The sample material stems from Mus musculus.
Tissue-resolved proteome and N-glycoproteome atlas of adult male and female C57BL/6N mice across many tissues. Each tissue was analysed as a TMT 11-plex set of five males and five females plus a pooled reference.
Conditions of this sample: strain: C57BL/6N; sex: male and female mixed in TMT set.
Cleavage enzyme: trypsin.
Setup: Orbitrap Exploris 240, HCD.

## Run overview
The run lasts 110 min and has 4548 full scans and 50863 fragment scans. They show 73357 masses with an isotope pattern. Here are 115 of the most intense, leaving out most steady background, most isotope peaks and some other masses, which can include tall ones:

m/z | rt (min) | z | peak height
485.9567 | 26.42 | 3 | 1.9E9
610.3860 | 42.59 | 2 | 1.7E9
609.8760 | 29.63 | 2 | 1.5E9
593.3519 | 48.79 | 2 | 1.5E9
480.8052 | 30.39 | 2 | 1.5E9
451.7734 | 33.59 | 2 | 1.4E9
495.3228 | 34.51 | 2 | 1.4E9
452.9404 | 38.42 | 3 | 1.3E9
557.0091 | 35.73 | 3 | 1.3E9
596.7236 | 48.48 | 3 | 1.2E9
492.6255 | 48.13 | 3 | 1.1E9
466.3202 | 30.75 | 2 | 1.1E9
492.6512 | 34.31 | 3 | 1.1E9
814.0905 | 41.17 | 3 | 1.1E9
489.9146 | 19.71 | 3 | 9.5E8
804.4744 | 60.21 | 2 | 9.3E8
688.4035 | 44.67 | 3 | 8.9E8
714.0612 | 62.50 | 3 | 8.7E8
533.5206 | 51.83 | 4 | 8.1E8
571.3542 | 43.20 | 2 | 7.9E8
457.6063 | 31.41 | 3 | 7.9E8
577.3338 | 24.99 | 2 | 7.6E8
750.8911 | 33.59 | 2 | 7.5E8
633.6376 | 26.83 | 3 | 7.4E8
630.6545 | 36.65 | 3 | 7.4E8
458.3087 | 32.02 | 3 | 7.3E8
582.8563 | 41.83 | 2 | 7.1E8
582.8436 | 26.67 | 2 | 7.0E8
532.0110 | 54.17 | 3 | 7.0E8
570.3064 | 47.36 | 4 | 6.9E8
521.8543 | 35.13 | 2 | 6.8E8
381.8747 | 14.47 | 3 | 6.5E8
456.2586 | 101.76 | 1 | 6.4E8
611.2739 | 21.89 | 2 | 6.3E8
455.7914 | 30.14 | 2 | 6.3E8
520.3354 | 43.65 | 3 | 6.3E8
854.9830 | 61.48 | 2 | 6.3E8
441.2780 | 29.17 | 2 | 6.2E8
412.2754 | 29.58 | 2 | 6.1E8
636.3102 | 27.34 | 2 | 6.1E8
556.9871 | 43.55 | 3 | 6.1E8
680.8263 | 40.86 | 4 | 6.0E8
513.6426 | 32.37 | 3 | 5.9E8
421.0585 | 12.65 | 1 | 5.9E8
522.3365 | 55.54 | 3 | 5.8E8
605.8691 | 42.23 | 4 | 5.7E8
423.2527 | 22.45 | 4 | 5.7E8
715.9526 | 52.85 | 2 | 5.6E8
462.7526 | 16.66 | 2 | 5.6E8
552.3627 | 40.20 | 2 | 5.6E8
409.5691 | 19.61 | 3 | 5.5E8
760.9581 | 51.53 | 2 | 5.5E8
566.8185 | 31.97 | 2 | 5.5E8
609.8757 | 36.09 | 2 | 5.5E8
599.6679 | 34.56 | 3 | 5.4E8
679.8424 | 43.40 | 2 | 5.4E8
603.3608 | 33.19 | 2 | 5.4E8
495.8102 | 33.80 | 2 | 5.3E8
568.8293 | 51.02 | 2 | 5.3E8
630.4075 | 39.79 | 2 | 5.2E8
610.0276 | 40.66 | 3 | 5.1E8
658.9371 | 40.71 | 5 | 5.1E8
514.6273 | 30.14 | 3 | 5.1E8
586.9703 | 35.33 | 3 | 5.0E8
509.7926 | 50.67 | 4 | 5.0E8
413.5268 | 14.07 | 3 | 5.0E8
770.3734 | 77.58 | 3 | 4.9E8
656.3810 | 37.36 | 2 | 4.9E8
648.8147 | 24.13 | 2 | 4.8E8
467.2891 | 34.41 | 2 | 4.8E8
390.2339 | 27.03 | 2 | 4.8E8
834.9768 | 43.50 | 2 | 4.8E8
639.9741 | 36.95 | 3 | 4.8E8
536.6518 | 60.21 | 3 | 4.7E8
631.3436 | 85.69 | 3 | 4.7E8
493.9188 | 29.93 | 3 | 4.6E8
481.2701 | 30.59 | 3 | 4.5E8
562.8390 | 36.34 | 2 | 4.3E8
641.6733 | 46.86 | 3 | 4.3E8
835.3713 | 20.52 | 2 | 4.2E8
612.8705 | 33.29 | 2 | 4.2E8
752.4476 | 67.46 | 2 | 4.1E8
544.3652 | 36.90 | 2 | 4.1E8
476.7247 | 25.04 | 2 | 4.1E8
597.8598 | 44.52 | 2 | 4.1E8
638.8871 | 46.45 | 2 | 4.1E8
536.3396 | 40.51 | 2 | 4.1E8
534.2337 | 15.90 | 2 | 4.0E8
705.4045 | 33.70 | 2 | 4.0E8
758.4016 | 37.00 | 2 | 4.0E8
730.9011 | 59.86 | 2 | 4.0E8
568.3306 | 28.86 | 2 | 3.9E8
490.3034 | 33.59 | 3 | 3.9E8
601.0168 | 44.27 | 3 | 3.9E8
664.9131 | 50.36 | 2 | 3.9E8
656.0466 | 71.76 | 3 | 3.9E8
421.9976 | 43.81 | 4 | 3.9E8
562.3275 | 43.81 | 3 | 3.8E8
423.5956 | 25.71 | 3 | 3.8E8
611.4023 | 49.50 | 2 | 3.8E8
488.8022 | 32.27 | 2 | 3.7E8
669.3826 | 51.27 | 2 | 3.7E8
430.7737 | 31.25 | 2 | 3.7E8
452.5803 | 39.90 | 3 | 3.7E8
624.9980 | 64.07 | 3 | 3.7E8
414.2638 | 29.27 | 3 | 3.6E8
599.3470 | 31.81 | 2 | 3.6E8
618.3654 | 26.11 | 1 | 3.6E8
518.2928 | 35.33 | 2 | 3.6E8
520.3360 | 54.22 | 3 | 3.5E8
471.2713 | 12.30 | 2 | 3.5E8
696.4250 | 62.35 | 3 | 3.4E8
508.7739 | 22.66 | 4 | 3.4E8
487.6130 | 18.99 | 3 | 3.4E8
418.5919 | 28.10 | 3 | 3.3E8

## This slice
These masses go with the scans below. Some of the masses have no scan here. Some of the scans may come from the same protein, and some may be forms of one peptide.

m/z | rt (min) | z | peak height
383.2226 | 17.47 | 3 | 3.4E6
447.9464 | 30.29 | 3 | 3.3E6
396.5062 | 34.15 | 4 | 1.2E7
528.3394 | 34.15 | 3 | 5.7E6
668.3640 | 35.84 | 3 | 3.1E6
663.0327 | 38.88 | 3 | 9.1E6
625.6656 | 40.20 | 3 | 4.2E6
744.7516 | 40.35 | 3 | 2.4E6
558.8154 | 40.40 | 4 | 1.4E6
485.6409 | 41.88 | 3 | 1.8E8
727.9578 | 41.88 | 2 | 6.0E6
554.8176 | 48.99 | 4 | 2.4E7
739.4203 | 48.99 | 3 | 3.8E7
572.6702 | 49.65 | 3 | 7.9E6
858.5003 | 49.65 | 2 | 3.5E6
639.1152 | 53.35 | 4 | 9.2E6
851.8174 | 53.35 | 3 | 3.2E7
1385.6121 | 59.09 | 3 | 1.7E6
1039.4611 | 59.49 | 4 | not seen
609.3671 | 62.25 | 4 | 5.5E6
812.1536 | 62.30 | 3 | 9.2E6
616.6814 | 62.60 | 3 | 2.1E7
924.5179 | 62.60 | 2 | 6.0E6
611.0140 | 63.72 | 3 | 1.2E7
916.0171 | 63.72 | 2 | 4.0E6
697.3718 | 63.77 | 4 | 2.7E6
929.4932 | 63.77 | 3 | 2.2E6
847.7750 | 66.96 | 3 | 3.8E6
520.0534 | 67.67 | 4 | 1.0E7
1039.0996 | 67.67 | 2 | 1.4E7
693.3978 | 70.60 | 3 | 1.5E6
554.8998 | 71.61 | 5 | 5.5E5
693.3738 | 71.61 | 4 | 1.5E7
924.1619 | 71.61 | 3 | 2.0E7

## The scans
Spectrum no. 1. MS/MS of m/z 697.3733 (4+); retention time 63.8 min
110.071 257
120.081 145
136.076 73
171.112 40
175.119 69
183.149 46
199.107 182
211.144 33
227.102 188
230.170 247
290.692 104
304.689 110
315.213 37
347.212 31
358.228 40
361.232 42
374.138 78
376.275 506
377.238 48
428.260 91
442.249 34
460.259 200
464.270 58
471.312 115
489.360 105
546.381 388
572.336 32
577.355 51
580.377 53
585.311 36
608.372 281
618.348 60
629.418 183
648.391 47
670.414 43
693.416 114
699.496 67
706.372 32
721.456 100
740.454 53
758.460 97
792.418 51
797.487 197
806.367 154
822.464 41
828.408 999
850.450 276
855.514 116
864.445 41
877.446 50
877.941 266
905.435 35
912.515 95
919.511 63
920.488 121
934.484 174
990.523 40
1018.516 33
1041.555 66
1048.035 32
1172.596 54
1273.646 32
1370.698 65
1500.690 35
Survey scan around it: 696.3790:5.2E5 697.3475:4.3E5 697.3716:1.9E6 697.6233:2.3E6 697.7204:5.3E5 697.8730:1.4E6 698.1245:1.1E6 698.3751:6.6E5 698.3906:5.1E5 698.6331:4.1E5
What it could be: {"[TMT6plex]-FSIASDYRLEEDVLPEM[Oxidation]GIK[TMT6plex]": "near certain, 99%"}
Fragment ions:
376.275  y1+ +K[TMT6plex]
489.360  y2+ +I
546.381  y3+ +G
693.416  y4+ +M[Oxidation]
347.212  y4++
822.464  y5+ +E
919.511  y6+ +P
460.259  y6++
377.238  b1+ +[TMT6plex]-F
464.270  b2+ +S
577.355  b3+ +I
648.391  b4+ +A
850.450  b6+ +SD
585.311  b8++ +YR
706.372  b10++ +LE
828.408  b12++ +ED
877.941  b13++ +V
934.484  b14++ +L
629.418  y4-CH4SO+
315.213  y4-CH4SO++
758.460  y5-CH4SO+
855.514  y6-CH4SO+
428.260  y6-CH4SO++
171.112  int GI
183.149  int LP-CO
199.107  int PE-CO
211.144  int LP
227.102  int PE
374.138  int PEM[Oxidation]
120.081  imm F
136.076  imm Y
230.170  whole tag

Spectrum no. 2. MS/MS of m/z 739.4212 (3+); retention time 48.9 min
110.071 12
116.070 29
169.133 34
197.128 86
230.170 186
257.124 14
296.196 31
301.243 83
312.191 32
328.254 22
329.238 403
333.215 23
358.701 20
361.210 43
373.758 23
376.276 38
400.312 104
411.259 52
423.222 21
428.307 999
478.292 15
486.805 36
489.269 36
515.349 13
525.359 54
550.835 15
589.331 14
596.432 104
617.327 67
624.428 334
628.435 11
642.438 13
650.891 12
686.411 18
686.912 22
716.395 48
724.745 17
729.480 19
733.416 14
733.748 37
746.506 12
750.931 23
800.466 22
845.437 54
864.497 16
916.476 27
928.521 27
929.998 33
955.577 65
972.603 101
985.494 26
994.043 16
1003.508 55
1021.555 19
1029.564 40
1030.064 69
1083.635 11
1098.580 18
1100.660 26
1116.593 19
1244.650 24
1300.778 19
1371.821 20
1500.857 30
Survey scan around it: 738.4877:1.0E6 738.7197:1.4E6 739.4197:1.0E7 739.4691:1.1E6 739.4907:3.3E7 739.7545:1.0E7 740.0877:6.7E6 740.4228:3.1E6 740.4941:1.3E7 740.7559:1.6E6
What it could be: {"[TMT6plex]-MQQVEASLQPETLRK[TMT6plex]": "near certain, 99%"}
Fragment ions:
376.276  y1+ +K[TMT6plex]
746.506  y4+ +TLR
373.758  y4++
972.603  y6+ +PE
486.805  y6++
1100.660  y7+ +Q
550.835  y7++
1300.778  y9+ +SL
650.891  y9++
1371.821  y10+ +A
686.411  y10++
1500.857  y11+ +E
750.931  y11++
800.466  y12++ +V
864.497  y13++ +Q
928.521  y14++ +Q
361.210  b1+ +[TMT6plex]-M
489.269  b2+ +Q
617.327  b3+ +Q
716.395  b4+ +V
845.437  b5+ +E
916.476  b6+ +A
1003.508  b7+ +S
1116.593  b8+ +L
1244.650  b9+ +Q
515.349  y2-NH3+
628.435  y3-NH3+
729.480  y4-NH3+
955.577  y6-NH3+
478.292  y6-NH3++
1083.635  y7-NH3+
985.494  b7-H2O+
1098.580  b8-H2O+
333.215  a1+
589.331  a3+
733.416  parent-H2O+++
733.748  parent-NH3+++
230.170  whole tag
686.912  y10++ isotope

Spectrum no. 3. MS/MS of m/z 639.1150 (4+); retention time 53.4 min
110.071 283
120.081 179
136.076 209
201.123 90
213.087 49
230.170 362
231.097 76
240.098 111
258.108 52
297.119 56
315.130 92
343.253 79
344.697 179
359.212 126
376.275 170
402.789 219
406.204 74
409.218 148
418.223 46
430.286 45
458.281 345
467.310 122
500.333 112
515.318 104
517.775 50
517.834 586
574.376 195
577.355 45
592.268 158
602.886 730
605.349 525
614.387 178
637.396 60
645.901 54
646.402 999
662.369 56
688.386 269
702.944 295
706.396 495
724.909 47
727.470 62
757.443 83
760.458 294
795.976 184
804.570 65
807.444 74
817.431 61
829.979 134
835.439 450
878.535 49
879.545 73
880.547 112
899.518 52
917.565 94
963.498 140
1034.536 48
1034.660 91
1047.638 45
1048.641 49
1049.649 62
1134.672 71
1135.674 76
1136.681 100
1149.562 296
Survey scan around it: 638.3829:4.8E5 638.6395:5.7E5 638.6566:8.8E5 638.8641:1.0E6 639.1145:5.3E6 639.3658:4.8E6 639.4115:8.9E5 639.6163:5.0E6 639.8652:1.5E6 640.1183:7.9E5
What it could be: {"[TMT6plex]-EVFTEQADLSGITEAK[TMT6plex]K[TMT6plex]": "near certain, 99%"}
Fragment ions:
376.275  y1+ +K[TMT6plex]
804.570  y3+ +AK[TMT6plex]
402.789  y3++
467.310  y4++ +E
1034.660  y5+ +T
517.834  y5++
574.376  y6++ +I
602.886  y7++ +G
646.402  y8++ +S
702.944  y9++ +L
760.458  y10++ +D
795.976  y11++ +A
359.212  b1+ +[TMT6plex]-E
458.281  b2+ +V
605.349  b3+ +F
706.396  b4+ +T
835.439  b5+ +E
963.498  b6+ +Q
1034.536  b7+ +A
1149.562  b8+ +D
637.396  y8-H2O++
688.386  b4-H2O+
817.431  b5-H2O+
430.286  a2+
577.355  a3+
807.444  a5+
201.123  int LS
213.087  int TE-H2O
231.097  int TE
240.098  int EQ-H2O
258.108  int EQ
315.130  int QAD
120.081  imm F
230.170  whole tag

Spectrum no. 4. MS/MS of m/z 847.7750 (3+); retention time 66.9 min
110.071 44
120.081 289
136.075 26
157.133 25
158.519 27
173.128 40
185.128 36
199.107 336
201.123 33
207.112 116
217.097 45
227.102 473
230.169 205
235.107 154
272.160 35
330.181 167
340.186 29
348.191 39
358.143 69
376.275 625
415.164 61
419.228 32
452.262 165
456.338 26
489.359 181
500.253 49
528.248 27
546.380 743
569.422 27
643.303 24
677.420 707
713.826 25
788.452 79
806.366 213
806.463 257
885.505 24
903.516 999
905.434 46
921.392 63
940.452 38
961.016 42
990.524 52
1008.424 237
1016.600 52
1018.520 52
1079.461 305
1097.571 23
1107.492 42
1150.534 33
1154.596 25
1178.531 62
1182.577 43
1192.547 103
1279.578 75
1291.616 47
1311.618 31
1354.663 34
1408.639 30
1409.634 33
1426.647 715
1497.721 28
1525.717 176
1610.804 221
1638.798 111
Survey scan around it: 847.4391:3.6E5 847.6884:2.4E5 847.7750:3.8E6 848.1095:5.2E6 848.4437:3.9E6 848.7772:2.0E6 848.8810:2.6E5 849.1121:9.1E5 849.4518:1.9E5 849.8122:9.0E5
Compared with scan 1, this peptide measures about 245.16 Da lighter. Recurring here: that scan's y1+, y2+ and y3+.
What it could be: {"FSIASDYRLEEDVLPEMGIK[TMT6plex]": "near certain, 99%"}
Fragment ions:
376.275  y1+ +K[TMT6plex]
489.359  y2+ +I
546.380  y3+ +G
677.420  y4+ +M
806.463  y5+ +E
903.516  y6+ +P
452.262  y6++
1016.600  y7+ +L
961.016  y14++
1097.571  y17++ +ASD
235.107  b2+ +FS
348.191  b3+ +I
419.228  b4+ +A
940.452  b8+
1182.577  b10+ +LE
1311.618  b11+ +E
1426.647  b12+ +D
713.826  b12++
1525.717  b13+ +V
1638.798  b14+ +L
788.452  y5-H2O+
885.505  y6-H2O+
217.097  b2-H2O+
330.181  b3-H2O+
1408.639  b12-H2O+
207.112  a2+
1497.721  a13+
1610.804  a14+
157.133  int IA-CO
173.128  int SI-CO
185.128  int IA
199.107  int PE-CO
201.123  int SI
227.102  int PE
272.160  int SIA
340.186  int LPE
358.143  int PEM
415.164  int PEMG
528.248  int PEMGI
120.081  imm F
136.075  imm Y
230.169  whole tag
1409.634  b12-H2O+ isotope

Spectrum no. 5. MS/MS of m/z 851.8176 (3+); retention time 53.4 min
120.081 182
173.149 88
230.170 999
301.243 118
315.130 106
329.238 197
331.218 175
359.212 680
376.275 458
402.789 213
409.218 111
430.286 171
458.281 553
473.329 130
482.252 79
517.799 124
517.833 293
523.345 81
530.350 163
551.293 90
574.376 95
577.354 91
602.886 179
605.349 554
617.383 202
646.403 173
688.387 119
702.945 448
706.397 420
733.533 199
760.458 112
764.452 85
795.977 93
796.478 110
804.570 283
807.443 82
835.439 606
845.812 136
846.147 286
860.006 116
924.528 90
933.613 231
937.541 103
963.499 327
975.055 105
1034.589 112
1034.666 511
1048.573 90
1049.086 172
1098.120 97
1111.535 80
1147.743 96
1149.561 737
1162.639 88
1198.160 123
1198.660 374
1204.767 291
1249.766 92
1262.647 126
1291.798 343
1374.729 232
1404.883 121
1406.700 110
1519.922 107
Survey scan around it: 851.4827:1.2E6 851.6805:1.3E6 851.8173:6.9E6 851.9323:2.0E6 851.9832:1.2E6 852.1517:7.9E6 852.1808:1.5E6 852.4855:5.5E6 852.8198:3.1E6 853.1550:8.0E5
The same neutral mass as scan 3, in a different charge state and at about the same time. Shared peaks include scan 3's y5+, y5++, y6++, y7++, y8++, y9++, y10++ and y11++.
What it could be: {"[TMT6plex]-EVFTEQADLSGITEAK[TMT6plex]K[TMT6plex]": "near certain, 99%"}
Fragment ions:
376.275  y1+ +K[TMT6plex]
733.533  y2+ +K[TMT6plex]
804.570  y3+ +A
402.789  y3++
933.613  y4+ +E
1034.666  y5+ +T
517.833  y5++
1147.743  y6+ +I
574.376  y6++
1204.767  y7+ +G
602.886  y7++
1291.798  y8+ +S
646.403  y8++
1404.883  y9+ +L
702.945  y9++
1519.922  y10+ +D
760.458  y10++
795.977  y11++ +A
860.006  y12++ +Q
924.528  y13++ +E
975.055  y14++ +T
1098.120  y16++ +VF
359.212  b1+ +[TMT6plex]-E
458.281  b2+ +V
605.349  b3+ +F
706.397  b4+ +T
835.439  b5+ +E
963.499  b6+ +Q
1149.561  b8+ +AD
1262.647  b9+ +L
1406.700  b11+ +SG
688.387  b4-H2O+
331.218  a1+
430.286  a2+
577.354  a3+
807.443  a5+
845.812  parent-H2O+++
846.147  parent-NH3+++
315.130  int QAD
120.081  imm F
230.170  whole tag
796.478  y11++ isotope

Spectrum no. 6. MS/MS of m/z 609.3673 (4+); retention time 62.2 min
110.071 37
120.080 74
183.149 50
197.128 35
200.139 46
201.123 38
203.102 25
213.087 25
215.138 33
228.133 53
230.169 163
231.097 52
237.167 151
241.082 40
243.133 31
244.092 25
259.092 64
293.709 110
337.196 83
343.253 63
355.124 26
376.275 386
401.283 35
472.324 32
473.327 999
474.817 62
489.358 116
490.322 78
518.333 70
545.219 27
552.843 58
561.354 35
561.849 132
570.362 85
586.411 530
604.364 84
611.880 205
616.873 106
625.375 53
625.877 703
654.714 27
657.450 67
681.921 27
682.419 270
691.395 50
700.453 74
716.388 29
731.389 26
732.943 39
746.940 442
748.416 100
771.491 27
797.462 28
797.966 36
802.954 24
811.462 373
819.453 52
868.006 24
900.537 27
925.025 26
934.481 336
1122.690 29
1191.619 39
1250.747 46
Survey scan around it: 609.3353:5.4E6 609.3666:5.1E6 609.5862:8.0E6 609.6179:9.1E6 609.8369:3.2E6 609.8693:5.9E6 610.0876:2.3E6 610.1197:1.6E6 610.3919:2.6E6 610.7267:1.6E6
What it could be: {"[TMT6plex]-K[TMT6plex]TLFSSQIEELNLPK[TMT6plex]": "near certain, 99%"}
Fragment ions:
376.275  y1+ +K[TMT6plex]
473.327  y2+ +P
237.167  y2++
586.411  y3+ +L
293.709  y3++
700.453  y4+ +N
401.283  b3++ +[TMT6plex]-K[TMT6plex]TL
474.817  b4++ +F
518.333  b5++ +S
1122.690  b6+ +S
561.849  b6++
1250.747  b7+ +Q
625.877  b7++
682.419  b8++ +I
746.940  b9++ +E
811.462  b10++ +E
868.006  b11++ +L
925.025  b12++ +N
691.395  y10-H2O++
552.843  b6-H2O++
616.873  b7-H2O++
802.954  b10-NH3++
197.128  int TL-H2O
200.139  int LN-CO
215.138  int TL
228.133  int LN
231.097  int EE-CO
241.082  int EE-H2O
243.133  int IE
259.092  int EE
120.080  imm F
230.169  whole tag
Likely co-fragmented peptide: [TMT6plex]-IFNSGADLSGITEENAPLK[TMT6plex]/4 at m/z 609.33, with y2+ 489.358, b2+ 490.322, b3+ 604.364, y4+ 657.450, b5+ 748.416, y5+ 771.491, b6+ 819.453, y6+ 900.537, b7+ 934.481, b10+ 1191.619

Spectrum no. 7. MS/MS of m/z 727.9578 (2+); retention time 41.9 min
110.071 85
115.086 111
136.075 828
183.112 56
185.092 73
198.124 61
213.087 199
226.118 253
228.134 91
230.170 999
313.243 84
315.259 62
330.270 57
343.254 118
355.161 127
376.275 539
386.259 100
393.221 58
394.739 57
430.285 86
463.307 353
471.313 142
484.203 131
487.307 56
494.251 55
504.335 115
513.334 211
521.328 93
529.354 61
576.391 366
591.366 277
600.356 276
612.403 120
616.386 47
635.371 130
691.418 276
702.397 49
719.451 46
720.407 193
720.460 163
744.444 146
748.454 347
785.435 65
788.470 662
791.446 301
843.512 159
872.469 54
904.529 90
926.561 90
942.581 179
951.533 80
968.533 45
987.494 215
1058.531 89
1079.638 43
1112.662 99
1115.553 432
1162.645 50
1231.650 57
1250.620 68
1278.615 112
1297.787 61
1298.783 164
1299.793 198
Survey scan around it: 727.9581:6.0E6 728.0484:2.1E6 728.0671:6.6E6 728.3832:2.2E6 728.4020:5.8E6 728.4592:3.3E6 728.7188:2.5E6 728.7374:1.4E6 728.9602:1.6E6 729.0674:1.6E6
What it could be: {"[TMT6plex]-LSVSQVVHK[TMT6plex]": "near certain, 99%"}
Fragment ions:
376.275  y1+ +K[TMT6plex]
513.334  y2+ +H
612.403  y3+ +V
926.561  y6+ +SQV
1112.662  y8+ +SV
343.254  b1+ +[TMT6plex]-L
430.285  b2+ +S
529.354  b3+ +V
616.386  b4+ +S
744.444  b5+ +Q
843.512  b6+ +V
942.581  b7+ +V
1079.638  b8+ +H
315.259  a1+
719.451  parent-NH3++
110.071  imm H
230.170  whole tag

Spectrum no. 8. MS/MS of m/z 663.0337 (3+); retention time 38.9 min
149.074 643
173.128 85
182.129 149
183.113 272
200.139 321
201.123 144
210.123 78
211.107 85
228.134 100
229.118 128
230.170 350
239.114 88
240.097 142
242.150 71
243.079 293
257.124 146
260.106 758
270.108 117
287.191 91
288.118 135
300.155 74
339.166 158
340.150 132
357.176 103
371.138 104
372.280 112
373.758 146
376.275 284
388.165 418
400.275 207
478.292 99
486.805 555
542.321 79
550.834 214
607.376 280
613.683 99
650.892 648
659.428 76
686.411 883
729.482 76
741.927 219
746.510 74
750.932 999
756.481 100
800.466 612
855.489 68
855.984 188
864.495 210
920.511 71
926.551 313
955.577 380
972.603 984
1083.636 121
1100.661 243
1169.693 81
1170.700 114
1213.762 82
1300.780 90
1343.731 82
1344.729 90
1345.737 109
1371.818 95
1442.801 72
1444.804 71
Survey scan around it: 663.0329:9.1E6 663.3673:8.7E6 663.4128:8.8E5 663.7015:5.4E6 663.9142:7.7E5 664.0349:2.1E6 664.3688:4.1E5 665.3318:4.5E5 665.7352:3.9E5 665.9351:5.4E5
Against scan 2, the neutral mass is about 229.16 Da lighter. Shared peaks include that scan's y7++, y9+, y9++, y10+, y10++, y11++, y12++ and y13++. Moved by the same mass: scan 2's b2+ to 260.106, b3+ to 388.165.
What it could be: {"MQQVEASLQPETLRK[TMT6plex]": "near certain, 99%"}
Fragment ions:
376.275  y1+ +K[TMT6plex]
746.510  y4+ +TLR
373.758  y4++
972.603  y6+ +PE
486.805  y6++
1100.661  y7+ +Q
550.834  y7++
607.376  y8++ +L
1300.780  y9+ +S
650.892  y9++
1371.818  y10+ +A
686.411  y10++
750.932  y11++ +E
800.466  y12++ +V
864.495  y13++ +Q
260.106  b2+ +MQ
388.165  b3+ +Q
729.482  y4-NH3+
955.577  y6-NH3+
478.292  y6-NH3++
1083.636  y7-NH3+
542.321  y7-NH3++
741.927  y11-H2O++
855.489  y13-H2O++
855.984  y13-NH3++
243.079  b2-NH3+
371.138  b3-NH3+
173.128  int SL-CO
183.113  int SL-H2O
200.139  int QV-CO
201.123  int SL
211.107  int VE-H2O
228.134  int QV
229.118  int VE
242.150  int LQ
257.124  int QQ
270.108  int EAS-H2O
288.118  int EAS
300.155  int VEA
339.166  int QVE-H2O
357.176  int QVE
230.170  whole tag

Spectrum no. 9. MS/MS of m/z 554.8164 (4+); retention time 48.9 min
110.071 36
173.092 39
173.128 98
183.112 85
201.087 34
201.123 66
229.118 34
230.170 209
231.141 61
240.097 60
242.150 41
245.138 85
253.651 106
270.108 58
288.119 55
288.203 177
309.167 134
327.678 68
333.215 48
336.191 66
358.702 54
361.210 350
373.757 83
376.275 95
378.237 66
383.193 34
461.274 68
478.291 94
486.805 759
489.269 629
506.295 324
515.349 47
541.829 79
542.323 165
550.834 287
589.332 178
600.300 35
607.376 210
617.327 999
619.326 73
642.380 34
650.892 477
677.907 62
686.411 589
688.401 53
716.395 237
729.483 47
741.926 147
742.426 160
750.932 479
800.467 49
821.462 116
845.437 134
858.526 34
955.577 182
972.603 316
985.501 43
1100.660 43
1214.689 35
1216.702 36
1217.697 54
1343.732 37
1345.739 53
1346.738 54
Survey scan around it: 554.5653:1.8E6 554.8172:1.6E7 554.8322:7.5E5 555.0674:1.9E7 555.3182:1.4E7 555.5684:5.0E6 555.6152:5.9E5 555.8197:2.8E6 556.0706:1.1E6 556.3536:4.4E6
The same neutral mass as scan 2, in a different charge state and at about the same time. Shared peaks include that scan's y6+, y6++, y7+, y7++, y9++, y10++, y11++ and y12++.
What it could be: {"[TMT6plex]-MQQVEASLQPETLRK[TMT6plex]": "near certain, 99%"}
Fragment ions:
376.275  y1+ +K[TMT6plex]
373.757  y4++ +TLR
972.603  y6+ +PE
486.805  y6++
1100.660  y7+ +Q
550.834  y7++
607.376  y8++ +L
650.892  y9++ +S
686.411  y10++ +A
750.932  y11++ +E
800.467  y12++ +V
361.210  b1+ +[TMT6plex]-M
489.269  b2+ +Q
617.327  b3+ +Q
716.395  b4+ +V
845.437  b5+ +E
515.349  y2-NH3+
729.483  y4-NH3+
858.526  y5-NH3+
955.577  y6-NH3+
478.291  y6-NH3++
541.829  y7-H2O++
542.323  y7-NH3++
642.380  y9-NH3++
741.926  y11-H2O++
600.300  b3-NH3+
985.501  b7-H2O+
333.215  a1+
461.274  a2+
589.332  a3+
688.401  a4+
173.092  int EA-CO
173.128  int SL-CO
183.112  int SL-H2O
201.087  int EA
201.123  int SL
229.118  int VE
242.150  int LQ
270.108  int EAS-H2O
288.119  int EAS
230.170  whole tag
742.426  y11-H2O++ isotope

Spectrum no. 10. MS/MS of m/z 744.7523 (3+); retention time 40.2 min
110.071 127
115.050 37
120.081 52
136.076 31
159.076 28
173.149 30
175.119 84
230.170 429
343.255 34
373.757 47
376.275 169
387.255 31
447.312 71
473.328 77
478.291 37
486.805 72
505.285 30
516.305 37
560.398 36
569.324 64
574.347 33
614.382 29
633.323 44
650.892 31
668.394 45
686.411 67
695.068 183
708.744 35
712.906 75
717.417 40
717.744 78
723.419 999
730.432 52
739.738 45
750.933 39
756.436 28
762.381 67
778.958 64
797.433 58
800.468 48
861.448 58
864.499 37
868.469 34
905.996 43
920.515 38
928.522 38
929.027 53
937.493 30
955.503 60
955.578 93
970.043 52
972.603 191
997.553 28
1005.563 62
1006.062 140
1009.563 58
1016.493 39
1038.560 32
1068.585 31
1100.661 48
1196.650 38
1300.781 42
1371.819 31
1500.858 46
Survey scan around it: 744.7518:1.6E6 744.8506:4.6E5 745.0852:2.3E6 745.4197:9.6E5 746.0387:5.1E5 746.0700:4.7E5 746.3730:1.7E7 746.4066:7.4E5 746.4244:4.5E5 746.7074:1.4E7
Compared with scan 2, this peptide measures about 15.99 Da heavier. Shared peaks include scan 2's y9++, y10+, y10++, y11+, y11++, y12++, y13++ and y14++. Shifted by that mass: scan 2's b3+ to 633.323.
What it could be: {"[TMT6plex]-M[Oxidation]QQVEASLQPETLRK[TMT6plex]": "near certain, 99%"}
Fragment ions:
376.275  y1+ +K[TMT6plex]
373.757  y4++ +TLR
972.603  y6+ +PE
486.805  y6++
1100.661  y7+ +Q
1300.781  y9+ +SL
650.892  y9++
1371.819  y10+ +A
686.411  y10++
1500.858  y11+ +E
750.933  y11++
800.468  y12++ +V
864.499  y13++ +Q
928.522  y14++ +Q
633.323  b3+ +[TMT6plex]-M[Oxidation]QQ
955.578  y6-NH3+
478.291  y6-NH3++
569.324  b3-CH4SO+
668.394  b4-CH4SO+
797.433  b5-CH4SO+
868.469  b6-CH4SO+
955.503  b7-CH4SO+
1068.585  b8-CH4SO+
1196.650  b9-CH4SO+
723.419  parent-CH4SO+++
230.170  whole tag
929.027  y14++ isotope

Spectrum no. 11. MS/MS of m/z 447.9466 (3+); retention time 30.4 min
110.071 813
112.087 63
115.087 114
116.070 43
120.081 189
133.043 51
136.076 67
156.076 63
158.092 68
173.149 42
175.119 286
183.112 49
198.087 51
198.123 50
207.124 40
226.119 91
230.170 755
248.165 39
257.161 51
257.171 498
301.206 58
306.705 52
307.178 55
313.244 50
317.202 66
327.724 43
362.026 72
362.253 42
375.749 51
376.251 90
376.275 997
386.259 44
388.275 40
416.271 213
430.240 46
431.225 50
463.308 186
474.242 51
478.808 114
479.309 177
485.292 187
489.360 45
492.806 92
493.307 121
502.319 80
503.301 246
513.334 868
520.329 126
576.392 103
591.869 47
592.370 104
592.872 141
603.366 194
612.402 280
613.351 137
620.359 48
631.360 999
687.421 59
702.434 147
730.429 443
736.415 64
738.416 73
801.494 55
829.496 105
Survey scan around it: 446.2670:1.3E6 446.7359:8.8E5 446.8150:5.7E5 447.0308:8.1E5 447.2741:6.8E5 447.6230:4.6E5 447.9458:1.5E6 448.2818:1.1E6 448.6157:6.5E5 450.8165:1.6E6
Relative to scan 7, the neutral mass is about 113.08 Da lighter. Shared peaks include that scan's y1+, y2+ and y3+. Moved by the same mass: that scan's b2+ to 317.202 (b1+ here), b3+ to 416.271 (b2+ here), b4+ to 503.301 (b3+ here), b5+ to 631.360 (b4+ here), b6+ to 730.429 (b5+ here).
What it could be: {"[TMT6plex]-SVSQVVHK[TMT6plex]": "near certain, 99%"}
Fragment ions:
376.275  y1+ +K[TMT6plex]
513.334  y2+ +H
257.171  y2++
612.402  y3+ +V
306.705  y3++
317.202  b1+ +[TMT6plex]-S
416.271  b2+ +V
503.301  b3+ +S
631.360  b4+ +Q
730.429  b5+ +V
829.496  b6+ +V
485.292  b3-H2O+
613.351  b4-H2O+
388.275  a2+
603.366  a4+
702.434  a5+
110.071  imm H
230.170  whole tag

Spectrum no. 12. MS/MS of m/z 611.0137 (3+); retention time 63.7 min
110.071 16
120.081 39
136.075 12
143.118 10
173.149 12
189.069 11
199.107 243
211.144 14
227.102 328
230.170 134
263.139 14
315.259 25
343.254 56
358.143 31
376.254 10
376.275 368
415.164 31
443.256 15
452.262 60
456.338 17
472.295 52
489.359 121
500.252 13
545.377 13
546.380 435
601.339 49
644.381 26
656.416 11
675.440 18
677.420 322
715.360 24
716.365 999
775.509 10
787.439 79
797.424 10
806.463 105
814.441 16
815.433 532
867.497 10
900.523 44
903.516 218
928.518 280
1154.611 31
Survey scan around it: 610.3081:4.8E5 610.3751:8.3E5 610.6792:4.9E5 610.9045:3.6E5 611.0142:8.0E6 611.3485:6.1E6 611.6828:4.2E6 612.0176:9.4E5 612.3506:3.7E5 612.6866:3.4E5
Against scan 4, the neutral mass is about 710.28 Da lighter. Shared peaks include that scan's y1+, y2+, y3+, y4+, y5+, y6+ and y6++. Shifted by that mass: that scan's b10+ to 472.295 (b2+ here), b11+ to 601.339 (b3+ here), b12+ to 716.365 (b4+ here), b13+ to 815.433 (b5+ here), b14+ to 928.518 (b6+ here).
What it could be: {"[TMT6plex]-LEEDVLPEMGIK[TMT6plex]": "near certain, 99%"}
Fragment ions:
376.275  y1+ +K[TMT6plex]
489.359  y2+ +I
546.380  y3+ +G
677.420  y4+ +M
806.463  y5+ +E
903.516  y6+ +P
452.262  y6++
343.254  b1+ +[TMT6plex]-L
472.295  b2+ +E
601.339  b3+ +E
716.365  b4+ +D
815.433  b5+ +V
928.518  b6+ +L
1154.611  b8+ +PE
443.256  y6-H2O++
797.424  b5-H2O+
315.259  a1+
787.439  a5+
900.523  a6+
189.069  int MG
199.107  int PE-CO
211.144  int LP
227.102  int PE
358.143  int PEM
415.164  int PEMG
230.170  whole tag

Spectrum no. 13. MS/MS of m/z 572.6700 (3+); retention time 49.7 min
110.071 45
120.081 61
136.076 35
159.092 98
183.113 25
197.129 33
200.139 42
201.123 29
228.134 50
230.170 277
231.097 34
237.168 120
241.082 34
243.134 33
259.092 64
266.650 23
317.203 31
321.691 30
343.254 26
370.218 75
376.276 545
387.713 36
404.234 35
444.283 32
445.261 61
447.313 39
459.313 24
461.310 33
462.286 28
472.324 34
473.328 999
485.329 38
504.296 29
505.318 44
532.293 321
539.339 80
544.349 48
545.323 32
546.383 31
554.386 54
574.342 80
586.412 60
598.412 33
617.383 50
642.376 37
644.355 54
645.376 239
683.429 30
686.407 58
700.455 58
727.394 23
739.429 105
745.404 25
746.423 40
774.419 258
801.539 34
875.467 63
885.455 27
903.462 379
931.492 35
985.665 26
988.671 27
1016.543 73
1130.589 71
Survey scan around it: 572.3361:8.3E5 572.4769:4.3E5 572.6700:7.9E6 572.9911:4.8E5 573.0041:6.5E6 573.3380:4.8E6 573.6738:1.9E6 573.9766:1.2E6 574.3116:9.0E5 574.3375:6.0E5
Compared with scan 6, this peptide measures about 718.45 Da lighter. Shared peaks include that scan's y1+, y2+, y2++, y3+ and y4+. Moved by the same mass: that scan's b6+ to 404.234 (b2+ here), b7+ to 532.293 (b3+ here).
What it could be: {"[TMT6plex]-SSQIEELNLPK[TMT6plex]": "near certain, 99%"}
Fragment ions:
376.276  y1+ +K[TMT6plex]
473.328  y2+ +P
237.168  y2++
586.412  y3+ +L
700.455  y4+ +N
317.203  b1+ +[TMT6plex]-S
404.234  b2+ +S
532.293  b3+ +Q
645.376  b4+ +I
774.419  b5+ +E
903.462  b6+ +E
1016.543  b7+ +L
1130.589  b8+ +N
683.429  y4-NH3+
885.455  b6-H2O+
504.296  a3+
617.383  a4+
746.423  a5+
875.467  a6+
200.139  int LN-CO
228.134  int LN
231.097  int EE-CO
241.082  int EE-H2O
243.134  int IE
259.092  int EE
230.170  whole tag

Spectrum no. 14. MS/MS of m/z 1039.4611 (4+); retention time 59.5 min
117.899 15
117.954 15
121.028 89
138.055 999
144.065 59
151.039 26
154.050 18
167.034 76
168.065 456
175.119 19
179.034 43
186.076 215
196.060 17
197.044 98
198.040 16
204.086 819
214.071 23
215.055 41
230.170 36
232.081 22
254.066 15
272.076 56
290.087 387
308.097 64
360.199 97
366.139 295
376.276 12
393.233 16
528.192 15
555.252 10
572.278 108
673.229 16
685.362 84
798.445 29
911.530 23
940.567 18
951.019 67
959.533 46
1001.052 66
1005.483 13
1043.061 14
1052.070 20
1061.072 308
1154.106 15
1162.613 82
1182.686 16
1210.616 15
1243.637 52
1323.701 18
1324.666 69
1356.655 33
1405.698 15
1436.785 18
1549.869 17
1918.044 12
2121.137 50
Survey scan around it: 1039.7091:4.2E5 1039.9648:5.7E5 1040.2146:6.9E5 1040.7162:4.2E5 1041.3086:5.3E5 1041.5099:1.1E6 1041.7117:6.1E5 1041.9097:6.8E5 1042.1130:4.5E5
What it could be: {"[TMT6plex]-YTGN[Glycan:HexNAc4Hex5NeuGc2]ASALLILPDQGR": "very likely, 90%"}
Fragment ions:
175.119  y1+ +R
360.199  y3+ +QG
572.278  y5+ +PD
685.362  y6+ +L
798.445  y7+ +I
911.530  y8+ +L
1182.686  y11+ +SAL
393.233  b1+ +[TMT6plex]-Y
555.252  y5-NH3+
138.055  HexNAc fragment
144.065  HexNAc fragment
168.065  HexNAc-2H2O
186.076  HexNAc-H2O
204.086  HexNAc
290.087  NeuGc-H2O
308.097  NeuGc
366.139  HexHexNAc
528.192  Hex2HexNAc
959.533  Y0++
1061.072  Y1++
1162.613  Y2++
1243.637  Y3++
1324.666  Y4++
1405.698  Y5++
1918.044  Y0+
2121.137  Y1+
230.170  whole tag

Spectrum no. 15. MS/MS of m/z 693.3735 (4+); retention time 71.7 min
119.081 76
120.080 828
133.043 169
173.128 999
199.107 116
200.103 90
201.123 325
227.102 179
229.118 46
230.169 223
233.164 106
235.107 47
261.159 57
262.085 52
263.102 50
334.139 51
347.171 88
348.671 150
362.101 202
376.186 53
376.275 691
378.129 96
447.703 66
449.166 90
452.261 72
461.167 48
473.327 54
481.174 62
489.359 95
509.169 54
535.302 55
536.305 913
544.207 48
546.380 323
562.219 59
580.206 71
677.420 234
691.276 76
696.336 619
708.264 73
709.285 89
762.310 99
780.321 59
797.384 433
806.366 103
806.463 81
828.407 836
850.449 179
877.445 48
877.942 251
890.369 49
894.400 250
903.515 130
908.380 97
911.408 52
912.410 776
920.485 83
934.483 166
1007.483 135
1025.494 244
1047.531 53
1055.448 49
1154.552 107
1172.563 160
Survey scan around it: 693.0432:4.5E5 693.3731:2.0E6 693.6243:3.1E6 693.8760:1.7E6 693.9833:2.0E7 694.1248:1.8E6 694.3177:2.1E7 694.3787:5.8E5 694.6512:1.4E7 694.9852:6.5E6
Relative to scan 4, the neutral mass is about 229.16 Da heavier. Recurring here: that scan's y1+, y2+, y3+, y4+, y5+, y6+ and y6++. Shifted by that mass, divided by the ion's charge: that scan's b12++ to 828.407.
What it could be: {"[TMT6plex]-FSIASDYRLEEDVLPEMGIK[TMT6plex]": "very likely, 90%"}
Fragment ions:
376.275  y1+ +K[TMT6plex]
489.359  y2+ +I
546.380  y3+ +G
677.420  y4+ +M
806.463  y5+ +E
903.515  y6+ +P
452.261  y6++
850.449  b6+
828.407  b12++
877.942  b13++ +V
934.483  b14++ +L
1047.531  b16++ +PE
120.080  imm F
230.169  whole tag

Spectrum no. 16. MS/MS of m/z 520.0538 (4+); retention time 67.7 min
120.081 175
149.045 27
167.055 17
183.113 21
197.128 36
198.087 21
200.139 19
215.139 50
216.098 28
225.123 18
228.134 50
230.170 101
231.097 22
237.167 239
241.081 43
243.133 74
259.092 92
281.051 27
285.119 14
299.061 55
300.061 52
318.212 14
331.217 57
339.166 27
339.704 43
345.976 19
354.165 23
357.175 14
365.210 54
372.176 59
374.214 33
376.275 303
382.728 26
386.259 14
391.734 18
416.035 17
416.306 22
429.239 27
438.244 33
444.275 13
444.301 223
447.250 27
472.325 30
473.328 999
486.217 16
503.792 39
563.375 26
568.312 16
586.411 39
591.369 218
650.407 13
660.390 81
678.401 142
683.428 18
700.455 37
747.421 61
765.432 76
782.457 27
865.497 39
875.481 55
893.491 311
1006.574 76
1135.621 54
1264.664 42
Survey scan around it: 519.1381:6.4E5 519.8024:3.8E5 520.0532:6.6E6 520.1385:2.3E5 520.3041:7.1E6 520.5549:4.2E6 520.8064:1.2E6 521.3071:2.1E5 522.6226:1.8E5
Compared with scan 6, this peptide measures about 357.25 Da lighter. Recurring here: that scan's y1+, y2+, y2++, y3+ and y4+. Shifted by that mass: that scan's b6+ to 765.432 (b5+ here), b7+ to 893.491 (b6+ here).
What it could be: {"[TMT6plex]-TLFSSQIEELNLPK[TMT6plex]": "near certain, 99%"}
Fragment ions:
376.275  y1+ +K[TMT6plex]
473.328  y2+ +P
237.167  y2++
586.411  y3+ +L
700.455  y4+ +N
331.217  b1+ +[TMT6plex]-T
444.301  b2+ +L
591.369  b3+ +F
678.401  b4+ +S
765.432  b5+ +S
893.491  b6+ +Q
1006.574  b7+ +I
1135.621  b8+ +E
1264.664  b9+ +E
683.428  y4-NH3+
660.390  b4-H2O+
747.421  b5-H2O+
875.481  b6-H2O+
416.306  a2+
563.375  a3+
650.407  a4+
865.497  a6+
198.087  int SQ-H2O
200.139  int LN-CO
215.139  int IE-CO
216.098  int SQ
225.123  int IE-H2O
228.134  int LN
231.097  int EE-CO
241.081  int EE-H2O
243.133  int IE
259.092  int EE
339.166  int ELN-H2O
354.165  int IEE-H2O
357.175  int ELN
372.176  int IEE
486.217  int EELN
120.081  imm F
230.170  whole tag

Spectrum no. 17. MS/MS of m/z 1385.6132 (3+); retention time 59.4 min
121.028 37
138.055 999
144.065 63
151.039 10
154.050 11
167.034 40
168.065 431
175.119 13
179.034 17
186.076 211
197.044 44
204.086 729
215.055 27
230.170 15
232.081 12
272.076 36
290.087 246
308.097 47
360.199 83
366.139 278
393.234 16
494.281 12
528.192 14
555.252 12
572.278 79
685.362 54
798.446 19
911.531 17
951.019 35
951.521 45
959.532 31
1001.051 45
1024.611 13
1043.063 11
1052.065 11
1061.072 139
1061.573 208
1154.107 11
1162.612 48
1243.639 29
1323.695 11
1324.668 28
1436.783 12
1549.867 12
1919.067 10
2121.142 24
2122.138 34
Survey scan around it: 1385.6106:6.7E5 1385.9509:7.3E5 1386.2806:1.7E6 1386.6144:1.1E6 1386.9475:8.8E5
What it could be: {"[TMT6plex]-YTGN[Glycan:HexNAc4Hex5NeuGc2]ASALLILPDQGR": "very likely, 90%"}
Fragment ions:
175.119  y1+ +R
360.199  y3+ +QG
572.278  y5+ +PD
685.362  y6+ +L
798.446  y7+ +I
911.531  y8+ +L
1024.611  y9+ +L
393.234  b1+ +[TMT6plex]-Y
494.281  b2+ +T
555.252  y5-NH3+
138.055  HexNAc fragment
144.065  HexNAc fragment
168.065  HexNAc-2H2O
186.076  HexNAc-H2O
204.086  HexNAc
290.087  NeuGc-H2O
308.097  NeuGc
366.139  HexHexNAc
528.192  Hex2HexNAc
959.532  Y0++
1061.072  Y1++
1162.612  Y2++
1243.639  Y3++
1324.668  Y4++
2121.142  Y1+
230.170  whole tag
1061.573  Y1++ isotope
2122.138  Y1+ isotope

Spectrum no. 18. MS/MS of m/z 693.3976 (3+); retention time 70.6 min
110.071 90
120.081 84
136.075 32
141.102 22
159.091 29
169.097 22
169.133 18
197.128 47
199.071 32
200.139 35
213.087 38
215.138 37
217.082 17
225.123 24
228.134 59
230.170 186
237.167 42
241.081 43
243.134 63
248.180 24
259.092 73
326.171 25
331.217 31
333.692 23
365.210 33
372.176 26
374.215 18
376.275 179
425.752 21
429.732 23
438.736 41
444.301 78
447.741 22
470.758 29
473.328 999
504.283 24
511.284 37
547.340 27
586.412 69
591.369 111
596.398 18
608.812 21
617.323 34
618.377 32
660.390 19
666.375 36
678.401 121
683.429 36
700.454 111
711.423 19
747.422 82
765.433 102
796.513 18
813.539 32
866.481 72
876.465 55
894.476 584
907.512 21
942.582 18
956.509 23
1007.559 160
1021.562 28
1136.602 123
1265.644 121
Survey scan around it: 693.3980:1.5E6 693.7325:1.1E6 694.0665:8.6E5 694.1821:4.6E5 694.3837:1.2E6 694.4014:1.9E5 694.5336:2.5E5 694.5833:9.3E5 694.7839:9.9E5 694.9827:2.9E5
Against scan 16, the neutral mass is about 0.98 Da heavier. Recurring here: scan 16's b3+, b4+, b5+, y1+, y2+, y2++, y3+ and y4+. Moved by the same mass: scan 16's b6+ to 894.476, b7+ to 1007.559, b8+ to 1136.602, b9+ to 1265.644.
What it could be: {"[TMT6plex]-TLFSSQ[Deamidated]IEELNLPK[TMT6plex]": "near certain, 99%"}
Fragment ions:
376.275  y1+ +K[TMT6plex]
473.328  y2+ +P
237.167  y2++
586.412  y3+ +L
700.454  y4+ +N
813.539  y5+ +L
942.582  y6+ +E
331.217  b1+ +[TMT6plex]-T
444.301  b2+ +L
591.369  b3+ +F
678.401  b4+ +S
765.433  b5+ +S
894.476  b6+ +Q[Deamidated]
1007.559  b7+ +I
1136.602  b8+ +E
1265.644  b9+ +E
683.429  y4-NH3+
796.513  y5-NH3+
660.390  b4-H2O+
747.422  b5-H2O+
876.465  b6-H2O+
866.481  a6+
199.071  int SQ[Deamidated]-H2O
200.139  int LN-CO
215.138  int Q[Deamidated]I-CO
217.082  int SQ[Deamidated]
228.134  int LN
241.081  int EE-H2O
243.134  int Q[Deamidated]I
259.092  int EE
372.176  int Q[Deamidated]IE
120.081  imm F
230.170  whole tag

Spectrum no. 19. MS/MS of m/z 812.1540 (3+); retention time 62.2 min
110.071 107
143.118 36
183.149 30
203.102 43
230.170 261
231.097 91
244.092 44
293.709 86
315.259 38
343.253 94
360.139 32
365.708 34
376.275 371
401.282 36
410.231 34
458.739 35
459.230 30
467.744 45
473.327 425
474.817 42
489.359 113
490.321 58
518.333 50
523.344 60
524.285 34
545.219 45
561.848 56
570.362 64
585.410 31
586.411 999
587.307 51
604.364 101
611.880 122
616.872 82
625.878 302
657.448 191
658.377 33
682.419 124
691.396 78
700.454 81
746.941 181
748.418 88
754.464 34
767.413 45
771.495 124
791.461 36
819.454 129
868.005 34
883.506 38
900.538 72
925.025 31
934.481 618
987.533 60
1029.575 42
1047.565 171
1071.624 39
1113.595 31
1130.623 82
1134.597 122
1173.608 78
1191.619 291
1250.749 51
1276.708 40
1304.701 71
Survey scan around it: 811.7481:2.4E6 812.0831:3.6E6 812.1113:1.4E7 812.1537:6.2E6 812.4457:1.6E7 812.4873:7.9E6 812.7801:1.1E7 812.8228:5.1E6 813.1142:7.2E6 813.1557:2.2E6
The same neutral mass as scan 6, at another charge and at about the same time. The peaks in common include scan 6's b9++, b11++, b12++, y1+, y2+, y3+, y3++ and y4+.
What it could be: {"[TMT6plex]-K[TMT6plex]TLFSSQIEELNLPK[TMT6plex]": "near certain, 99%"}
Fragment ions:
376.275  y1+ +K[TMT6plex]
473.327  y2+ +P
586.411  y3+ +L
293.709  y3++
700.454  y4+ +N
1071.624  y7+ +EEL
401.282  b3++ +[TMT6plex]-K[TMT6plex]TL
474.817  b4++ +F
518.333  b5++ +S
561.848  b6++ +S
1250.749  b7+ +Q
625.878  b7++
682.419  b8++ +I
746.941  b9++ +E
868.005  b11++ +EL
925.025  b12++ +N
691.396  y10-H2O++
616.872  b7-H2O++
230.170  whole tag
Likely co-fragmented peptide: [TMT6plex]-IFNSGADLSGITEENAPLK[TMT6plex]/3 at m/z 812.11, with y2+ 489.359, b2+ 490.321, b3+ 604.364, y4+ 657.448, b5+ 748.418, y5+ 771.495, b6+ 819.454, y6+ 900.538, b7+ 934.481, y7+ 1029.575, b8+ 1047.565, y8+ 1130.623, b9+ 1134.597, b10+ 1191.619, b11+ 1304.701

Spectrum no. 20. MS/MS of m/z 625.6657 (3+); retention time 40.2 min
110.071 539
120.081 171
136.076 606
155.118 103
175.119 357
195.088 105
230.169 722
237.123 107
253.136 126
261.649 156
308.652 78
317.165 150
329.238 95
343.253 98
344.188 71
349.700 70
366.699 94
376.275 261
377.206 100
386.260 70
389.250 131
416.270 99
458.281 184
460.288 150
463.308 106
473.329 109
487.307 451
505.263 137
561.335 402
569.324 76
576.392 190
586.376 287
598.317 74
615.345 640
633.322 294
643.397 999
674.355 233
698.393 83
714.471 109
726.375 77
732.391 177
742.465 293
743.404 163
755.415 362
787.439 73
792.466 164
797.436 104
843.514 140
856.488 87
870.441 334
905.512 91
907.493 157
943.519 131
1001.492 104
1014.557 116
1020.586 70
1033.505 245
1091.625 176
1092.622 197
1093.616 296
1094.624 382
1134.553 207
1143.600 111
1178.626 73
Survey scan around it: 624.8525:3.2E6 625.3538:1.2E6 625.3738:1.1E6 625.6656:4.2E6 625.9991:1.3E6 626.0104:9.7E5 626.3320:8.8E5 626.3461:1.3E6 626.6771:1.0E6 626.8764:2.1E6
Against scan 10, the neutral mass is about 357.26 Da lighter. Recurring here: that scan's b3+. Shifted by that mass: scan 10's y6+ to 615.345 (y5+ here), y7+ to 743.404 (y6+ here), y9+ to 943.519 (y8+ here), y10+ to 1014.557 (y9+ here), y11+ to 1143.600 (y10+ here).
What it could be: {"[TMT6plex]-M[Oxidation]QQVEASLQPETLR": "near certain, 99%"}
Fragment ions:
175.119  y1+ +R
389.250  y3+ +TL
615.345  y5+ +PE
743.404  y6+ +Q
856.488  y7+ +L
943.519  y8+ +S
1014.557  y9+ +A
1143.600  y10+ +E
377.206  b1+ +[TMT6plex]-M[Oxidation]
505.263  b2+ +Q
633.322  b3+ +Q
732.391  b4+ +V
598.317  y5-NH3+
726.375  y6-NH3+
569.324  b3-CH4SO+
797.436  b5-CH4SO+
1001.492  b7-H2O+
230.169  whole tag

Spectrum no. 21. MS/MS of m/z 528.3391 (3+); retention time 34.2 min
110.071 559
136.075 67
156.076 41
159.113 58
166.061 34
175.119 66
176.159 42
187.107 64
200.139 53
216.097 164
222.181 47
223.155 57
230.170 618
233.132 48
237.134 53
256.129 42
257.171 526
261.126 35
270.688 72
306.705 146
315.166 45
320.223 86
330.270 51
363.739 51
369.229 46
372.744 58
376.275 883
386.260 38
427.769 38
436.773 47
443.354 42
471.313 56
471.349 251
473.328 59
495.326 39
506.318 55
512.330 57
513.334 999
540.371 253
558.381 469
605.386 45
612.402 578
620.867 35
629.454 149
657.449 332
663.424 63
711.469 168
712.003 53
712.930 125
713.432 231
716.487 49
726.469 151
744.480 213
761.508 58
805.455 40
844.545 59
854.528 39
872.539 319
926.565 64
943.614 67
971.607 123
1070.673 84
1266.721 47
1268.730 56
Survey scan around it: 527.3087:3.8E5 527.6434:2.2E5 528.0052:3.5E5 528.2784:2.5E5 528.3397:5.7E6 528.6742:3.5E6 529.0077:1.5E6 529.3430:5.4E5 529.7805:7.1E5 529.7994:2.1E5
Relative to scan 7, the neutral mass is about 128.09 Da heavier. Recurring here: scan 7's y1+, y2+, y3+ and y6+. Shifted by that mass: that scan's b1+ to 471.349 (b2+ here), b2+ to 558.381 (b3+ here), b3+ to 657.449 (b4+ here), b4+ to 744.480 (b5+ here), b5+ to 872.539 (b6+ here).
What it could be: {"K[TMT6plex]LSVSQVVHK[TMT6plex]": "very likely, 90%"}
Fragment ions:
376.275  y1+ +K[TMT6plex]
513.334  y2+ +H
257.171  y2++
612.402  y3+ +V
306.705  y3++
711.469  y4+ +V
926.565  y6+ +SQ
471.349  b2+ +K[TMT6plex]L
558.381  b3+ +S
657.449  b4+ +V
744.480  b5+ +S
372.744  b5++
872.539  b6+ +Q
436.773  b6++
971.607  b7+ +V
1070.673  b8+ +V
495.326  y2-H2O+
540.371  b3-H2O+
270.688  b3-H2O++
320.223  b4-H2O++
726.469  b5-H2O+
363.739  b5-H2O++
854.528  b6-H2O+
427.769  b6-H2O++
330.270  a1+
443.354  a2+
629.454  a4+
716.487  a5+
844.545  a6+
943.614  a7+
159.113  int SV-CO
187.107  int SV
216.097  int SQ
237.134  int VH
315.166  int VSQ
110.071  imm H
230.170  whole tag

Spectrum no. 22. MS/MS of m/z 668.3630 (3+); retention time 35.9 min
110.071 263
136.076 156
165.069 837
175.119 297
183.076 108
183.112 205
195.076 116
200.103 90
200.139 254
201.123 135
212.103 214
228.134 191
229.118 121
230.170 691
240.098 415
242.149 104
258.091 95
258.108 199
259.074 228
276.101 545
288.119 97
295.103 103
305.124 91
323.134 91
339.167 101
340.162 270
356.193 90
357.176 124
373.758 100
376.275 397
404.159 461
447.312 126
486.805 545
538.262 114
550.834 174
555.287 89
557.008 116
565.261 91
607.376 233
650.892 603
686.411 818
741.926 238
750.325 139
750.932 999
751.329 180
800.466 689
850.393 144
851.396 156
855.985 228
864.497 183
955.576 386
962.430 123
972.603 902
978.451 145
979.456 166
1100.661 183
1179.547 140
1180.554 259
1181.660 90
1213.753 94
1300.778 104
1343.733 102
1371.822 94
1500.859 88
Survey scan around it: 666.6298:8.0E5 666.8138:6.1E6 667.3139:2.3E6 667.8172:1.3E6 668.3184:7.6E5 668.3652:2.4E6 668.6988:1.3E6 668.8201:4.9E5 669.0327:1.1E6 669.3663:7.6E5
Compared with scan 10, this peptide measures about 229.17 Da lighter. Recurring here: that scan's y9+, y9++, y10+, y10++, y11+, y11++, y12++ and y13++. Shifted by that mass: scan 10's b3+ to 404.159.
What it could be: {"M[Oxidation]QQVEASLQPETLRK[TMT6plex]": "near certain, 99%"}
Fragment ions:
376.275  y1+ +K[TMT6plex]
373.758  y4++ +TLR
972.603  y6+ +PE
486.805  y6++
1100.661  y7+ +Q
550.834  y7++
1213.753  y8+ +L
607.376  y8++
1300.778  y9+ +S
650.892  y9++
1371.822  y10+ +A
686.411  y10++
1500.859  y11+ +E
750.932  y11++
800.466  y12++ +V
864.497  y13++ +Q
276.101  b2+ +M[Oxidation]Q
404.159  b3+ +Q
955.576  y6-NH3+
741.926  y11-H2O++
855.985  y13-NH3++
212.103  b2-CH4SO+
258.091  b2-H2O+
259.074  b2-NH3+
340.162  b3-CH4SO+
183.112  int SL-H2O
200.139  int QV-CO
201.123  int SL
228.134  int QV
229.118  int VE
242.149  int LQ
288.119  int EAS
339.167  int QVE-H2O
356.193  int QQV
357.176  int QVE
230.170  whole tag

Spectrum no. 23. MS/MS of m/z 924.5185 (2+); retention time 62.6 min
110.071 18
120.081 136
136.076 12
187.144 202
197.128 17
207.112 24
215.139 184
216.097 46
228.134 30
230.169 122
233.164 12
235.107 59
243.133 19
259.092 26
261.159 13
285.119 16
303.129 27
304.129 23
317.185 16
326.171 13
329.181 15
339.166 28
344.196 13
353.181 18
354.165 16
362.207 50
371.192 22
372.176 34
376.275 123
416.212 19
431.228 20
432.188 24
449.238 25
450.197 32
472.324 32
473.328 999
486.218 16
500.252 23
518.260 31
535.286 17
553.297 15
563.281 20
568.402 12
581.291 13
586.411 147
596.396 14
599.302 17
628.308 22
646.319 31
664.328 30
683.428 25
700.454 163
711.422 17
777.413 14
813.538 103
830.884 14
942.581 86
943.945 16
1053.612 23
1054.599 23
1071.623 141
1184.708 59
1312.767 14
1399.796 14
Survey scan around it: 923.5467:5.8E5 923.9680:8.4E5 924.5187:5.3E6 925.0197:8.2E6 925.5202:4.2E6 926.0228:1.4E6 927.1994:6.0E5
Relative to scan 16, the neutral mass is about 229.16 Da lighter. Recurring here: scan 16's y1+, y2+, y3+ and y4+. Shifted by that mass: scan 16's b2+ to 215.139, b3+ to 362.207, b4+ to 449.238, b6+ to 664.328, b7+ to 777.413.
What it could be: {"TLFSSQIEELNLPK[TMT6plex]": "near certain, 99%"}
Fragment ions:
376.275  y1+ +K[TMT6plex]
473.328  y2+ +P
586.411  y3+ +L
700.454  y4+ +N
813.538  y5+ +L
942.581  y6+ +E
1071.623  y7+ +E
1184.708  y8+ +I
1312.767  y9+ +Q
1399.796  y10+ +S
215.139  b2+ +TL
362.207  b3+ +F
449.238  b4+ +S
664.328  b6+ +SQ
777.413  b7+ +I
568.402  y3-H2O+
683.428  y4-NH3+
1053.612  y7-H2O+
1054.599  y7-NH3+
197.128  b2-H2O+
344.196  b3-H2O+
431.228  b4-H2O+
518.260  b5-H2O+
646.319  b6-H2O+
187.144  a2+
207.112  int FS-CO
216.097  int SQ
228.134  int LN
233.164  int LF-CO
235.107  int FS
243.133  int IE
259.092  int EE
261.159  int LF
285.119  int SSQ-H2O
303.129  int SSQ
329.181  int SQI
353.181  int QIE-H2O
354.165  int IEE-H2O
371.192  int QIE
372.176  int IEE
416.212  int SSQI
450.197  int FSSQ
486.218  int EELN
120.081  imm F
230.169  whole tag

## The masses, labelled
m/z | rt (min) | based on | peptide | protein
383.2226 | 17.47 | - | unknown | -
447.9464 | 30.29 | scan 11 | [TMT6plex]-SVSQVVHK[TMT6plex] | Serpina3k (or a close relative)
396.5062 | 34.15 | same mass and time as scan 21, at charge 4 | K[TMT6plex]LSVSQVVHK[TMT6plex] | Serpina3k
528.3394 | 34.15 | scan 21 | K[TMT6plex]LSVSQVVHK[TMT6plex] | Serpina3k
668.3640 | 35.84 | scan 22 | M[Oxidation]QQVEASLQPETLRK[TMT6plex] | Serpina3k (or a close relative)
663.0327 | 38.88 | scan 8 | MQQVEASLQPETLRK[TMT6plex] | Serpina3k (or a close relative)
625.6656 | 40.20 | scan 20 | [TMT6plex]-M[Oxidation]QQVEASLQPETLR | Serpina3k (or a close relative)
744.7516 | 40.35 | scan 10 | [TMT6plex]-M[Oxidation]QQVEASLQPETLRK[TMT6plex] | Serpina3k (or a close relative)
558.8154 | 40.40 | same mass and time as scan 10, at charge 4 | [TMT6plex]-M[Oxidation]QQVEASLQPETLRK[TMT6plex] | Serpina3k (or a close relative)
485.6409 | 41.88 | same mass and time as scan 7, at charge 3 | [TMT6plex]-LSVSQVVHK[TMT6plex] | Serpina3k (or a close relative)
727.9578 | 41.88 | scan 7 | [TMT6plex]-LSVSQVVHK[TMT6plex] | Serpina3k (or a close relative)
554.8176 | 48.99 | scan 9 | [TMT6plex]-MQQVEASLQPETLRK[TMT6plex] | Serpina3k (or a close relative)
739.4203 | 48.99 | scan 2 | [TMT6plex]-MQQVEASLQPETLRK[TMT6plex] | Serpina3k (or a close relative)
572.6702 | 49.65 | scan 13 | [TMT6plex]-SSQIEELNLPK[TMT6plex] | Serpina3k
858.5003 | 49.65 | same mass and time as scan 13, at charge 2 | [TMT6plex]-SSQIEELNLPK[TMT6plex] | Serpina3k
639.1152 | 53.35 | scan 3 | [TMT6plex]-EVFTEQADLSGITEAK[TMT6plex]K[TMT6plex] | Serpina3k
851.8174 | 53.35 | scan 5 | [TMT6plex]-EVFTEQADLSGITEAK[TMT6plex]K[TMT6plex] | Serpina3k
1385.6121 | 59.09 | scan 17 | [TMT6plex]-YTGN[Glycan:HexNAc4Hex5NeuGc2]ASALLILPDQGR | Serpina3k
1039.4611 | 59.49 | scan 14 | [TMT6plex]-YTGN[Glycan:HexNAc4Hex5NeuGc2]ASALLILPDQGR | Serpina3k
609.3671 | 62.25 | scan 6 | [TMT6plex]-K[TMT6plex]TLFSSQIEELNLPK[TMT6plex] | Serpina3k
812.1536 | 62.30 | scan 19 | [TMT6plex]-K[TMT6plex]TLFSSQIEELNLPK[TMT6plex] | Serpina3k
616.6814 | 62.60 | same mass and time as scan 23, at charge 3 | TLFSSQIEELNLPK[TMT6plex] | Serpina3k
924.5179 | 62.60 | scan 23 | TLFSSQIEELNLPK[TMT6plex] | Serpina3k
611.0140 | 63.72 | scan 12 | [TMT6plex]-LEEDVLPEMGIK[TMT6plex] | Serpina3k
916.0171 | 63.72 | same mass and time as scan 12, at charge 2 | [TMT6plex]-LEEDVLPEMGIK[TMT6plex] | Serpina3k
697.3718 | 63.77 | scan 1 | [TMT6plex]-FSIASDYRLEEDVLPEM[Oxidation]GIK[TMT6plex] | Serpina3k
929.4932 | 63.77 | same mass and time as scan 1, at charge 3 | [TMT6plex]-FSIASDYRLEEDVLPEM[Oxidation]GIK[TMT6plex] | Serpina3k
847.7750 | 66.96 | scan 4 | FSIASDYRLEEDVLPEMGIK[TMT6plex] | Serpina3k
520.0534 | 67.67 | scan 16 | [TMT6plex]-TLFSSQIEELNLPK[TMT6plex] | Serpina3k
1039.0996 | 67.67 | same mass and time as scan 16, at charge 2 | [TMT6plex]-TLFSSQIEELNLPK[TMT6plex] | Serpina3k
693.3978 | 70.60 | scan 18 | [TMT6plex]-TLFSSQ[Deamidated]IEELNLPK[TMT6plex] | Serpina3k
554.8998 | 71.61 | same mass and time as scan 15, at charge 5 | [TMT6plex]-FSIASDYRLEEDVLPEMGIK[TMT6plex] | Serpina3k
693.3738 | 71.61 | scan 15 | [TMT6plex]-FSIASDYRLEEDVLPEMGIK[TMT6plex] | Serpina3k
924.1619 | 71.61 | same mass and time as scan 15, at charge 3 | [TMT6plex]-FSIASDYRLEEDVLPEMGIK[TMT6plex] | Serpina3k

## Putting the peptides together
- Scans 1, 2, 3, 4, 5, 6, 7, 8, 9, 10, 11, 12, 13, 14, 15, 16, 17, 18, 19, 20, 21, 22 and 23: 12 peptides of Serine (or cysteine) peptidase inhibitor, clade A, member 3K (Serpina3k, A0A0R4J0I1). These scans cover residues 267-297 and 300-360 of its 418 residues. 4 of the peptides could also come from a close relative.